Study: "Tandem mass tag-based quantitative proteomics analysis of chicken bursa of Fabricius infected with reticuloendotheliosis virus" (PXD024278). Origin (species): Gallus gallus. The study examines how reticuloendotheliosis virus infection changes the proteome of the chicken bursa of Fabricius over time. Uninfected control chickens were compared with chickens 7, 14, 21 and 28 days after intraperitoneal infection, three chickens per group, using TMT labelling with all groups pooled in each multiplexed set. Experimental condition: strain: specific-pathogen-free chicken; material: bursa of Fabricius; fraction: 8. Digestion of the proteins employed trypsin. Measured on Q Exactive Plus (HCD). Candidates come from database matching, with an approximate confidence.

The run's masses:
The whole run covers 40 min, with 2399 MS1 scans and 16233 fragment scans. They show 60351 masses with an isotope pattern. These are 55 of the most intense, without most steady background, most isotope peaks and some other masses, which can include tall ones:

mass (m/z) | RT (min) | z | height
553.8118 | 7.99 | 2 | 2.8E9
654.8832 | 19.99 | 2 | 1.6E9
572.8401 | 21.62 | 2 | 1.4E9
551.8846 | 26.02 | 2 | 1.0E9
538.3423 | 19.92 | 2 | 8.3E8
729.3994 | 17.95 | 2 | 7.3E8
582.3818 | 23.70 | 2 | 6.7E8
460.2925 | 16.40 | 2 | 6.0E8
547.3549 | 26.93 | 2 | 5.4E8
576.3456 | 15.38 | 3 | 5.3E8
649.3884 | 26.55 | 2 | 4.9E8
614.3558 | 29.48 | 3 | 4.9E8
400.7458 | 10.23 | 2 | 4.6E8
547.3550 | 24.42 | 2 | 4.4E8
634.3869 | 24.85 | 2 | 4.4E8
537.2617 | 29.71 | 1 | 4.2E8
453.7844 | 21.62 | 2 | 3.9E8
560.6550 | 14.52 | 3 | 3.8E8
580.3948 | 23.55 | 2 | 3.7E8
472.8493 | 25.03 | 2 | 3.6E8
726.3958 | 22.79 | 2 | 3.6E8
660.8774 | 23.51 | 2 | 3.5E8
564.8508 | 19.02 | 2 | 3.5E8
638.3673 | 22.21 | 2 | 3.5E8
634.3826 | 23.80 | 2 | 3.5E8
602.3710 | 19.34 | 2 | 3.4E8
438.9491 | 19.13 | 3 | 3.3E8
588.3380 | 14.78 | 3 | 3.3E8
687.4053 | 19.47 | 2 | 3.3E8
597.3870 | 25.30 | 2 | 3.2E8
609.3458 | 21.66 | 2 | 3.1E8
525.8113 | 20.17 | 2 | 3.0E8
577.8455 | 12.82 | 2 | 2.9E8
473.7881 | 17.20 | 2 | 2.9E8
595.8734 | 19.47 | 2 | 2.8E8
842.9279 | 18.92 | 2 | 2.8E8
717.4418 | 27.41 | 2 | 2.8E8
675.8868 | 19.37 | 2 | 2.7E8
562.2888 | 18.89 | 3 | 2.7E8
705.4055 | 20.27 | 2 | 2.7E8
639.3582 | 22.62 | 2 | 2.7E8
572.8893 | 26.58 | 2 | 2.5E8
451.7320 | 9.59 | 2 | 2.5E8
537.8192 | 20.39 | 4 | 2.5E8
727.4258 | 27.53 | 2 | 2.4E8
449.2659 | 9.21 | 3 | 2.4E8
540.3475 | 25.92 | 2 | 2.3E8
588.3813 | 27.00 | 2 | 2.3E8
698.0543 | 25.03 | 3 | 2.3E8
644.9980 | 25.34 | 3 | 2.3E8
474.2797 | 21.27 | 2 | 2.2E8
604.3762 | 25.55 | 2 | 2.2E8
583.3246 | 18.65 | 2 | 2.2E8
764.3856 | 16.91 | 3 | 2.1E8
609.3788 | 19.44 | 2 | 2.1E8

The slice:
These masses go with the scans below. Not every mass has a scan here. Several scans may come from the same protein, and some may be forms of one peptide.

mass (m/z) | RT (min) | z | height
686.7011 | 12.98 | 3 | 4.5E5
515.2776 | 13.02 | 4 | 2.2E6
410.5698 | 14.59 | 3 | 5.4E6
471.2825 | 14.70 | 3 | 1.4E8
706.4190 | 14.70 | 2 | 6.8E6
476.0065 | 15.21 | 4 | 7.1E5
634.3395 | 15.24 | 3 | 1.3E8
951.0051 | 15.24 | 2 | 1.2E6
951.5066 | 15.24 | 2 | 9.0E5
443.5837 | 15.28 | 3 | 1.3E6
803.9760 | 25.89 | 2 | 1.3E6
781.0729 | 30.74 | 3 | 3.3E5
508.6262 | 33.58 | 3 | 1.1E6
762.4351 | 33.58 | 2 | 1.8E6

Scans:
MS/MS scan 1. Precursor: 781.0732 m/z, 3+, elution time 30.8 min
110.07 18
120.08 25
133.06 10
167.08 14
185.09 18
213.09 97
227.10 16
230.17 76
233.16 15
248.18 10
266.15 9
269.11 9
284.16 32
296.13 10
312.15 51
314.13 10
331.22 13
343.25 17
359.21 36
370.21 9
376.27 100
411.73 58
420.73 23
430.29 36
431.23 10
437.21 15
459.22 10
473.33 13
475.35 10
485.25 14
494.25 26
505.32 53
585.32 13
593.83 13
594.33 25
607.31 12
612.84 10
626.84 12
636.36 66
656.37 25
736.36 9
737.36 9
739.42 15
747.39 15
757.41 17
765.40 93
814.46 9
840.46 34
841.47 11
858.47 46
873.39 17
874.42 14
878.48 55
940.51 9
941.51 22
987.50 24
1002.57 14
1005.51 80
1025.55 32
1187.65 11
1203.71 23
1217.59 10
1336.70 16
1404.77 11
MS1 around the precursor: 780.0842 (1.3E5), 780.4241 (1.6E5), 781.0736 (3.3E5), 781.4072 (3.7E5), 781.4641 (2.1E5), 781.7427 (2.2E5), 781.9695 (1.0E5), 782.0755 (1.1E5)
Peaks accounted for: 376.27 y(1), 505.32 y(2), 636.36 y(3), 765.40 y(4), 878.48 y(5), 1025.55 y(6), 1336.70 y(9), 343.25 b(1), 430.29 b(2), 858.47 b(6), 1005.51 b(7), 1217.59 b(9), 747.39 y(4)-H2O, 431.23 y(5)-NH3 2+, 840.46 b(6)-H2O, 941.51 b(7)-CH4SO, 987.50 b(7)-H2O, 167.08 SP-H2O internal, 185.09 SP internal, 213.09 PD internal, 227.10 PE internal, 296.13 SPE-H2O internal, 312.15 PDV internal, 314.13 SPE internal, 459.22 PDVF internal, 120.08 immonium F, 230.17 tag ion
Peptide: (+229.16)-LSPETTM(+15.99)PDVFIEMEK(+229.16)
Confidence: high
Next best: -
Source protein: Caspase-8 (CASP8, A0A8V0ZVJ3)

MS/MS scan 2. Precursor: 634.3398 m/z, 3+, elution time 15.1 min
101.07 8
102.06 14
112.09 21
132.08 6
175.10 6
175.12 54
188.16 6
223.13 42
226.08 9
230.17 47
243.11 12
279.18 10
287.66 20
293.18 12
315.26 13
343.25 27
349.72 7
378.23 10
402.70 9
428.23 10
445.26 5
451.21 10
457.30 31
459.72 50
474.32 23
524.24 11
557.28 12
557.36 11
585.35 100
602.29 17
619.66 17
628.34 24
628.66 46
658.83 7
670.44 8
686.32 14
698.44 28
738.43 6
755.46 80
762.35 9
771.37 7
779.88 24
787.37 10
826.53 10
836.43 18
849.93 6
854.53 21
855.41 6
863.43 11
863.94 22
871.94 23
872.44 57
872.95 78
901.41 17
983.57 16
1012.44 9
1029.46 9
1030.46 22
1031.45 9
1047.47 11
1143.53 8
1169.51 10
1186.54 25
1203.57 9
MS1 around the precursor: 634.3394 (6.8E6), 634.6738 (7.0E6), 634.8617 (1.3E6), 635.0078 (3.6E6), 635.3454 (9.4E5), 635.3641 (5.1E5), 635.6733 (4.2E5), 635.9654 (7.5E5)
Peaks accounted for: 175.12 y(1), 445.26 y(3), 223.13 y(3) 2+, 287.66 y(4) 2+, 402.70 y(6) 2+, 459.72 y(7) 2+, 1047.47 y(8), 524.24 y(8) 2+, 1203.57 y(10), 602.29 y(10) 2+, 658.83 y(11) 2+, 779.88 y(13) 2+, 343.25 b(1), 457.30 b(2), 585.35 b(3), 698.44 b(4), 755.46 b(5), 854.53 b(6), 983.57 b(7), 863.94 b(13) 2+, 428.23 y(3)-NH3, 557.28 y(4)-NH3, 686.32 y(5)-NH3, 787.37 y(6)-NH3, 901.41 y(7)-NH3, 451.21 y(7)-NH3 2+, 1029.46 y(8)-H2O, 1030.46 y(8)-NH3, 1186.54 y(10)-NH3, 771.37 y(13)-NH3 2+, 738.43 b(5)-NH3, 315.26 a(1), 557.36 a(3), 670.44 a(4), 628.34 p-H2O 3+, 628.66 p-NH3 3+, 243.11 NQ internal, 101.07 immonium Q, 102.06 immonium E, 112.09 immonium R-NH3, 230.17 tag ion
Peptide: (+229.16)-LNQIGVENTEENRR
Confidence: high
Next best: -
Source protein: Fructose-bisphosphate aldolase (ALDOC, A0A8V1AIR0)

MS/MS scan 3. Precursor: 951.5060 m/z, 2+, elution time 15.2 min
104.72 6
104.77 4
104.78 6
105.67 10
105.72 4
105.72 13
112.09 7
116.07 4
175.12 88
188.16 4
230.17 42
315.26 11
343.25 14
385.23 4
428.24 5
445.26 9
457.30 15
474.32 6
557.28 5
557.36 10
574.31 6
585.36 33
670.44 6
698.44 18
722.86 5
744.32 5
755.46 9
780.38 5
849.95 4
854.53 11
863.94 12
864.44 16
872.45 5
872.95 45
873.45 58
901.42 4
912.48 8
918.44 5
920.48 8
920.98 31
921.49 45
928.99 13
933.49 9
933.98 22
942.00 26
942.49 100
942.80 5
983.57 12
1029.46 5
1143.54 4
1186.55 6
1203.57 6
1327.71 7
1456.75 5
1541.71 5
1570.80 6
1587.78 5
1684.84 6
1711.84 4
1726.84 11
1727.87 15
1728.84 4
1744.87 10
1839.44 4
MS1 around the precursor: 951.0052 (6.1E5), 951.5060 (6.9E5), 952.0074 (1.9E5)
Peaks accounted for: 175.12 y(1), 445.26 y(3), 574.31 y(4), 918.44 y(7), 1203.57 y(10), 722.86 y(12) 2+, 343.25 b(1), 457.30 b(2), 585.36 b(3), 698.44 b(4), 755.46 b(5), 854.53 b(6), 983.57 b(7), 1327.71 b(10), 1456.75 b(11), 1570.80 b(12), 863.94 b(13) 2+, 428.24 y(3)-NH3, 557.28 y(4)-NH3, 901.42 y(7)-NH3, 1029.46 y(8)-H2O, 1186.55 y(10)-NH3, 1541.71 y(13)-NH3, 315.26 a(1), 557.36 a(3), 670.44 a(4), 942.00 p-H2O 2+, 942.49 p-NH3 2+, 112.09 immonium R-NH3, 230.17 tag ion
Peptide: (+229.16)-LNQIGVENTEENRR picked at isotope +1
Confidence: high
Next best: -
Source protein: Fructose-bisphosphate aldolase (ALDOC, A0A8V1AIR0)

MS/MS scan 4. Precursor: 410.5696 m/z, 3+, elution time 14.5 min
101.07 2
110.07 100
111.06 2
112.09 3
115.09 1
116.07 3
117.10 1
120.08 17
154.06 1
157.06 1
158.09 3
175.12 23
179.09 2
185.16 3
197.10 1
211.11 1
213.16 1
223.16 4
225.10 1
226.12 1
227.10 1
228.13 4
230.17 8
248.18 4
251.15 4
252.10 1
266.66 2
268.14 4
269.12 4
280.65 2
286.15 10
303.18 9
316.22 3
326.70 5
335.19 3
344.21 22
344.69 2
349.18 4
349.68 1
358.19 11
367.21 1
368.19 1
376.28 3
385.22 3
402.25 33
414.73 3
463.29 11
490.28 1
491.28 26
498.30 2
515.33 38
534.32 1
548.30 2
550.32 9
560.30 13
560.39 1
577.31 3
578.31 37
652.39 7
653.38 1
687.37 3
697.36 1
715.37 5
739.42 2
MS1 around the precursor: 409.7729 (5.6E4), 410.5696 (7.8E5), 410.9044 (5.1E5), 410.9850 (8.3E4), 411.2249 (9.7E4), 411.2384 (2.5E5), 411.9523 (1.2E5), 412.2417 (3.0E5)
Peaks accounted for: 175.12 y(1), 303.18 y(2), 402.25 y(3), 515.33 y(4), 652.39 y(5), 326.70 y(5) 2+, 739.42 y(6), 344.21 b(1), 491.28 b(2), 578.31 b(3), 715.37 b(4), 358.19 b(4) 2+, 414.73 b(5) 2+, 158.09 y(1)-NH3, 286.15 y(2)-NH3, 385.22 y(3)-NH3, 498.30 y(4)-NH3, 560.30 b(3)-H2O, 697.36 b(4)-H2O, 349.18 b(4)-H2O 2+, 316.22 a(1), 463.29 a(2), 550.32 a(3), 687.37 a(4), 185.16 LV-CO internal, 197.10 SH-CO internal, 213.16 LV internal, 223.16 HL-CO internal, 225.10 SH internal, 228.13 VQ internal, 251.15 HL internal, 101.07 immonium Q, 110.07 immonium H, 112.09 immonium R-NH3, 120.08 immonium F, 230.17 tag ion
Peptide: (+229.16)-NFSHLVQR
Confidence: high
Next best: -
Source protein: Large subunit GTPase 1 homolog (LSG1, Q5ZJD3)

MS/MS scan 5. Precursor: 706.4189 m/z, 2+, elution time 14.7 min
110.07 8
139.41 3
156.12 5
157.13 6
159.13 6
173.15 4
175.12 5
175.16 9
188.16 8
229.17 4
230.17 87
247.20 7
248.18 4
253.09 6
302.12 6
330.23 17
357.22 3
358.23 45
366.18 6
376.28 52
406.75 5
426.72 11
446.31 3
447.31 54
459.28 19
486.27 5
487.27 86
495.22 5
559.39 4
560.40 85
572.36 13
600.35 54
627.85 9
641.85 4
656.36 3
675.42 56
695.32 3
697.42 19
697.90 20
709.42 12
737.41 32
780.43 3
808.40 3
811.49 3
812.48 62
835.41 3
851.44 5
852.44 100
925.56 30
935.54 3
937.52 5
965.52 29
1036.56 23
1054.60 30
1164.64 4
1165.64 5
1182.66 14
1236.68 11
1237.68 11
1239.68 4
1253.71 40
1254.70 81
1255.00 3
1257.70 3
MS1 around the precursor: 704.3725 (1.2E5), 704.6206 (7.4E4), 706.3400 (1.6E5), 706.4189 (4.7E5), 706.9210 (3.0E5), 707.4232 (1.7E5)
Peaks accounted for: 376.28 y(1), 447.31 y(2), 560.40 y(3), 675.42 y(4), 812.48 y(5), 406.75 y(5) 2+, 925.56 y(6), 1054.60 y(7), 358.23 b(1), 487.27 b(2), 600.35 b(3), 737.41 b(4), 852.44 b(5), 426.72 b(5) 2+, 965.52 b(6), 1036.56 b(7), 835.41 b(5)-NH3, 330.23 a(1), 459.28 a(2), 572.36 a(3), 709.42 a(4), 937.52 a(6), 697.42 p-H2O 2+, 697.90 p-NH3 2+, 253.09 HD internal, 366.18 LHD internal, 495.22 ELHD internal, 110.07 immonium H, 230.17 tag ion
Peptide: (+229.16)-QELHDIAK(+229.16)
Confidence: high
Next best: -
Source protein: a variant or close relative of Fructose-bisphosphate aldolase (ALDOC, A0A8V1AIR0)

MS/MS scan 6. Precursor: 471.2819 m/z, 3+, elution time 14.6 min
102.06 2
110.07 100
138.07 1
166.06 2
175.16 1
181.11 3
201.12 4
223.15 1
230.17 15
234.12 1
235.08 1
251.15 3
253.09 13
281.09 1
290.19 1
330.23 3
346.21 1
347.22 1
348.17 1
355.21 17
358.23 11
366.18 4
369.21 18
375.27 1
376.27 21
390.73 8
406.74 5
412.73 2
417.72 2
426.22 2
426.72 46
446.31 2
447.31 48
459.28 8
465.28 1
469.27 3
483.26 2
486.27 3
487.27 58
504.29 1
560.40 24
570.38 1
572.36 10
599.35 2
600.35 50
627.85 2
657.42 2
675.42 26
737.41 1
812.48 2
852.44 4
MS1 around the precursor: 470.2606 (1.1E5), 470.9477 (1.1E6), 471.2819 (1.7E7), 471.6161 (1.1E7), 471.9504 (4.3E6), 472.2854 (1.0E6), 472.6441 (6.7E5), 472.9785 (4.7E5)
Same neutral mass as scan 5, at another charge and at about the same time. Recurring here: that scan's b(5), b(5) 2+, y(1), y(2), y(3), y(4), y(5) and y(5) 2+.
Peaks accounted for: 376.27 y(1), 447.31 y(2), 560.40 y(3), 675.42 y(4), 812.48 y(5), 406.74 y(5) 2+, 358.23 b(1), 487.27 b(2), 600.35 b(3), 737.41 b(4), 369.21 b(4) 2+, 852.44 b(5), 426.72 b(5) 2+, 483.26 b(6) 2+, 657.42 y(4)-H2O, 417.72 b(5)-H2O 2+, 330.23 a(1), 459.28 a(2), 572.36 a(3), 465.28 p-H2O 3+, 223.15 LH-CO internal, 251.15 LH internal, 253.09 HD internal, 366.18 LHD internal, 102.06 immonium E, 110.07 immonium H, 230.17 tag ion
Peptide: (+229.16)-QELHDIAK(+229.16)
Confidence: high
Next best: -
Source protein: a variant or close relative of Fructose-bisphosphate aldolase (ALDOC, A0A8V1AIR0)

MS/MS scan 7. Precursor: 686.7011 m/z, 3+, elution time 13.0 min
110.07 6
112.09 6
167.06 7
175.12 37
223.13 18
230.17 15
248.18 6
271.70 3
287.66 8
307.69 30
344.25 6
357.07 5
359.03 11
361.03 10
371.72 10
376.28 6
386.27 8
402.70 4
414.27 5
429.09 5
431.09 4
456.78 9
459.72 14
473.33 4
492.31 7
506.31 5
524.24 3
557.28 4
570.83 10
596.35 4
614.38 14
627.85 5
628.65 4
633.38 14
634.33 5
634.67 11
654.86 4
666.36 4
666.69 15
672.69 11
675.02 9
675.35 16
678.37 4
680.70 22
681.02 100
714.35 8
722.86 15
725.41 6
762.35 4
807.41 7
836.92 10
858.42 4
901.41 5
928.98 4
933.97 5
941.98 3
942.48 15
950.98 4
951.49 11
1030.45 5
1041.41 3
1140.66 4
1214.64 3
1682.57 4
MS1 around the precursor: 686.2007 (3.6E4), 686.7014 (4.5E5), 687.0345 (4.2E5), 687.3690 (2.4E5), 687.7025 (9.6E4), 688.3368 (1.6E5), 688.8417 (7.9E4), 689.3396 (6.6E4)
Against scan 2, the neutral mass is about 157.08 Da heavier. The peaks in common include that scan's y(1), y(3) 2+, y(4) 2+, y(6) 2+, y(7) 2+ and y(8) 2+. Shifted by that mass, divided by the ion's charge: that scan's b(2) to 614.38 (b(3) here), b(7) to 1140.66 (b(8) here), b(13) 2+ to 942.48 (b(14) 2+ here).
Peaks accounted for: 175.12 y(1), 223.13 y(3) 2+, 287.66 y(4) 2+, 402.70 y(6) 2+, 459.72 y(7) 2+, 524.24 y(8) 2+, 722.86 y(12) 2+, 836.92 y(14) 2+, 386.27 b(1), 614.38 b(3), 307.69 b(3) 2+, 371.72 b(4) 2+, 456.78 b(6) 2+, 506.31 b(7) 2+, 1140.66 b(8), 570.83 b(8) 2+, 627.85 b(9) 2+, 678.37 b(10) 2+, 807.41 b(12) 2+, 942.48 b(14) 2+, 557.28 y(4)-NH3, 901.41 y(7)-NH3, 1030.45 y(8)-NH3, 714.35 y(12)-NH3 2+, 725.41 b(4)-NH3, 933.97 b(14)-NH3 2+, 680.70 p-H2O 3+, 681.02 p-NH3 3+, 112.09 immonium R-NH3, 230.17 tag ion
Peptide: (+229.16)-RLN(+0.98)QIGVENTEENRR
Confidence: high
Next best: -
Source protein: Fructose-bisphosphate aldolase (ALDOC, A0A8V1AIR0)

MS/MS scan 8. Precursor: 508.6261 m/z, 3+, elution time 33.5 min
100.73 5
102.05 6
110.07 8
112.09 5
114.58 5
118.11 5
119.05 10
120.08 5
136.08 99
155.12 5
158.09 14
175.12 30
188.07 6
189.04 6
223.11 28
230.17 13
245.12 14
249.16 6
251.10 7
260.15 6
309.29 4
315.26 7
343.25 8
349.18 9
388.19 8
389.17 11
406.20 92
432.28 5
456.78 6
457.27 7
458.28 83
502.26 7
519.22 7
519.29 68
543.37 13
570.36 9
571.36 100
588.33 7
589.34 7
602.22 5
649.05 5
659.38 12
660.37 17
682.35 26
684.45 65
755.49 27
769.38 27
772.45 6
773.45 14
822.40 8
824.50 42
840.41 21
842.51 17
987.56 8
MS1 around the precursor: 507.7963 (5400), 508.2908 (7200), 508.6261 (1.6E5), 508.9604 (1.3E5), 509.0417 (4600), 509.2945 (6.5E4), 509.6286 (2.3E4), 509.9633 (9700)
Peaks accounted for: 175.12 y(1), 349.18 y(3), 406.20 y(4), 519.29 y(5), 260.15 y(5) 2+, 682.35 y(6), 769.38 y(7), 840.41 y(8), 343.25 b(1), 458.28 b(2), 571.36 b(3), 684.45 b(4), 755.49 b(5), 842.51 b(6), 158.09 y(1)-NH3, 245.12 y(2)-NH3, 388.19 y(4)-H2O, 389.17 y(4)-NH3, 502.26 y(5)-NH3, 822.40 y(8)-H2O, 824.50 b(6)-H2O, 315.26 a(1), 543.37 a(3), 223.11 SY-CO internal, 251.10 SY internal, 112.09 immonium R-NH3, 136.08 immonium Y, 230.17 tag ion
Peptide: (+229.16)-IDLLASYLGSSR
Confidence: high
Next best: -
Source protein: Caspase-8 (CASP8, A0A8V0ZVJ3)

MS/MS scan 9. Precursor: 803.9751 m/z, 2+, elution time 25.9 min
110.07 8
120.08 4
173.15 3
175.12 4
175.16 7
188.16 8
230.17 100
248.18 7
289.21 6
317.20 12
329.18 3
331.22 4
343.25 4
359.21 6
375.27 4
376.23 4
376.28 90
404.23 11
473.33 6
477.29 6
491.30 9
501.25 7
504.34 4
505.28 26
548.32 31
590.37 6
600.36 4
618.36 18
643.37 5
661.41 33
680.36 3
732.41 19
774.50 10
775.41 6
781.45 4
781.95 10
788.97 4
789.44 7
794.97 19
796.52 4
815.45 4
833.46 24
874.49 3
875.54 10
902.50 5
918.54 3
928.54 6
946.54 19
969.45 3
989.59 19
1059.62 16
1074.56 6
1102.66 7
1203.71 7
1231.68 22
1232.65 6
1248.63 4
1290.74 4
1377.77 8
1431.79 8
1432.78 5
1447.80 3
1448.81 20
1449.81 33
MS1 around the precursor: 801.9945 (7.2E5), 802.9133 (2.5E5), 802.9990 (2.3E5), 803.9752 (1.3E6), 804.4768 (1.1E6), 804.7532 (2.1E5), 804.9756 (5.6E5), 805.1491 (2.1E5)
Peaks accounted for: 376.28 y(1), 491.30 y(2), 548.32 y(3), 661.41 y(4), 774.50 y(5), 875.54 y(6), 989.59 y(7), 1102.66 y(8), 1203.71 y(9), 1290.74 y(10), 317.20 b(1), 404.23 b(2), 505.28 b(3), 618.36 b(4), 732.41 b(5), 833.46 b(6), 946.54 b(7), 1059.62 b(8), 1231.68 b(10), 600.36 b(4)-H2O, 815.45 b(6)-H2O, 928.54 b(7)-H2O, 289.21 a(1), 477.29 a(3), 590.37 a(4), 918.54 a(7), 794.97 p-H2O 2+, 329.18 TIN internal, 230.17 tag ion
Peptide: (+229.16)-SSTINTILGDK(+229.16)
Confidence: high
Next best: -
Source protein: Large subunit GTPase 1 homolog (LSG1, Q5ZJD3)

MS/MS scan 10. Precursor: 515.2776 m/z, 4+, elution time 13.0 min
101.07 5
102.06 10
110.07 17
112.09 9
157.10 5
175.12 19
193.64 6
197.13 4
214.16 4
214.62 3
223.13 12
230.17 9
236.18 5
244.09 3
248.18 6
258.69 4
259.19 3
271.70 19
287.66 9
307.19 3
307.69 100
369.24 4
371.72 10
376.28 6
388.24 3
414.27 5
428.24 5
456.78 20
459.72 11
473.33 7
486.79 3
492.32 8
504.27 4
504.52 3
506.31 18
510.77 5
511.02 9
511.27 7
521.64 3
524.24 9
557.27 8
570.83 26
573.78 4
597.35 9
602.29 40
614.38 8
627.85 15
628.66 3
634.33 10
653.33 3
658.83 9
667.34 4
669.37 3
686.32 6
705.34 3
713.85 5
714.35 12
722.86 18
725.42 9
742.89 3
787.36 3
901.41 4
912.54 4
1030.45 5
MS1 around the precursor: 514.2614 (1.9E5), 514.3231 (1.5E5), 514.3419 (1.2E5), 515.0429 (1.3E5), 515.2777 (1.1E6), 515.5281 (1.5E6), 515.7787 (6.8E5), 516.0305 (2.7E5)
Same neutral mass as scan 7, at another charge and at about the same time. The peaks in common include that scan's b(8) 2+, b(9) 2+, y(1), y(3) 2+, y(4) 2+, y(7) 2+, y(8) 2+ and y(12) 2+.
Peaks accounted for: 175.12 y(1), 223.13 y(3) 2+, 287.66 y(4) 2+, 459.72 y(7) 2+, 524.24 y(8) 2+, 573.78 y(9) 2+, 602.29 y(10) 2+, 658.83 y(11) 2+, 722.86 y(12) 2+, 193.64 b(1) 2+, 614.38 b(3), 307.69 b(3) 2+, 371.72 b(4) 2+, 912.54 b(6), 456.78 b(6) 2+, 506.31 b(7) 2+, 570.83 b(8) 2+, 627.85 b(9) 2+, 742.89 b(11) 2+, 628.66 b(14) 3+, 428.24 y(3)-NH3, 214.62 y(3)-NH3 2+, 557.27 y(4)-NH3, 686.32 y(5)-NH3, 787.36 y(6)-NH3, 901.41 y(7)-NH3, 1030.45 y(8)-NH3, 714.35 y(12)-NH3 2+, 597.35 b(3)-NH3, 725.42 b(4)-NH3, 669.37 b(10)-H2O 2+, 510.77 p-H2O 4+, 511.02 p-NH3 4+, 157.10 GV internal, 244.09 N(+0.98)Q internal, 101.07 immonium Q, 102.06 immonium E, 112.09 immonium R-NH3, 230.17 tag ion, 511.27 p-NH3 4+ isotope
Peptide: (+229.16)-RLN(+0.98)QIGVENTEENRR
Confidence: high
Next best: -
Source protein: Fructose-bisphosphate aldolase (ALDOC, A0A8V1AIR0)

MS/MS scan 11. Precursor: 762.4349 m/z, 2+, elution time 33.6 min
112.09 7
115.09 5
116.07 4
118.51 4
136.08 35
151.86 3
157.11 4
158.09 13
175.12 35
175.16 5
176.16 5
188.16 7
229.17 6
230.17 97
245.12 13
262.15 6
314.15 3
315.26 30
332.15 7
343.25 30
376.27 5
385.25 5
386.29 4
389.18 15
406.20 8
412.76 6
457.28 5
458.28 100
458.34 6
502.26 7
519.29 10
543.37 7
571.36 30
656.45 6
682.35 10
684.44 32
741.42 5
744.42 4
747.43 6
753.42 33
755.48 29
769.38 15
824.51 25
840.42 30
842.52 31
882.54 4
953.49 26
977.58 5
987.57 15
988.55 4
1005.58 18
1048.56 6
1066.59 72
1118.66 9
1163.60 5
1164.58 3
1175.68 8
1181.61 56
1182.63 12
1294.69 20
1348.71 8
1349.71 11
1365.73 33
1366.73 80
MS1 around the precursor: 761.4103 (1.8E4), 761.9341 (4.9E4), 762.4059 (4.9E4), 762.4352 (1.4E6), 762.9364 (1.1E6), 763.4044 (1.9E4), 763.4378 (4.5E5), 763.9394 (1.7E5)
Same neutral mass as scan 8, in a different charge state and at about the same time. The peaks in common include scan 8's b(5), b(6), y(1), y(4), y(5), y(6), y(7) and y(8).
Peaks accounted for: 175.12 y(1), 262.15 y(2), 406.20 y(4), 519.29 y(5), 682.35 y(6), 769.38 y(7), 840.42 y(8), 953.49 y(9), 1066.59 y(10), 1181.61 y(11), 343.25 b(1), 458.28 b(2), 571.36 b(3), 684.44 b(4), 755.48 b(5), 842.52 b(6), 1005.58 b(7), 1118.66 b(8), 1175.68 b(9), 157.11 y(1)-H2O, 158.09 y(1)-NH3, 245.12 y(2)-NH3, 332.15 y(3)-NH3, 389.18 y(4)-NH3, 502.26 y(5)-NH3, 1163.60 y(11)-H2O, 1164.58 y(11)-NH3, 824.51 b(6)-H2O, 987.57 b(7)-H2O, 315.26 a(1), 543.37 a(3), 656.45 a(4), 977.58 a(7), 753.42 p-H2O 2+, 112.09 immonium R-NH3, 136.08 immonium Y, 230.17 tag ion
Peptide: (+229.16)-IDLLASYLGSSR
Confidence: high
Next best: -
Source protein: Caspase-8 (CASP8, A0A8V0ZVJ3)

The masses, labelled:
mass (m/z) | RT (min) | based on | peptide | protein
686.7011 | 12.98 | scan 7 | (+229.16)-RLN(+0.98)QIGVENTEENRR | ALDOC
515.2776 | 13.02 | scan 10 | (+229.16)-RLN(+0.98)QIGVENTEENRR | ALDOC
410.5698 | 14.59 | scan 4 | (+229.16)-NFSHLVQR | LSG1
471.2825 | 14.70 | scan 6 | (+229.16)-QELHDIAK(+229.16) | a variant or close relative of ALDOC
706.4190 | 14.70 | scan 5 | (+229.16)-QELHDIAK(+229.16) | a variant or close relative of ALDOC
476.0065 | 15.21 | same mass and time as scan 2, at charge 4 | (+229.16)-LNQIGVENTEENRR | ALDOC
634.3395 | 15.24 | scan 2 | (+229.16)-LNQIGVENTEENRR | ALDOC
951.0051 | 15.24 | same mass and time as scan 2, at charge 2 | (+229.16)-LNQIGVENTEENRR | ALDOC
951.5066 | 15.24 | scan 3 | (+229.16)-LNQIGVENTEENRR picked at isotope +1 | ALDOC
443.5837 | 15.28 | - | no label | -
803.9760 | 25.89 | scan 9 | (+229.16)-SSTINTILGDK(+229.16) | LSG1
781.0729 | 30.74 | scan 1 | (+229.16)-LSPETTM(+15.99)PDVFIEMEK(+229.16) | CASP8
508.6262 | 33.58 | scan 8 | (+229.16)-IDLLASYLGSSR | CASP8
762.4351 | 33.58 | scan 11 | (+229.16)-IDLLASYLGSSR | CASP8

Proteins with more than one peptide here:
- Scans 1, 8 and 11: 2 peptides of Caspase-8 (CASP8, A0A8V0ZVJ3). These scans cover residues 72-83 and 133-148 of its 512 residues.
- Scans 2, 3, 5, 6, 7 and 10: 3 peptides of Fructose-bisphosphate aldolase (ALDOC, A0A8V1AIR0) or of its close relatives.
- Scans 4 and 9: 2 peptides of Large subunit GTPase 1 homolog (LSG1, Q5ZJD3). These scans cover residues 354-361 and 395-405 of its 653 residues.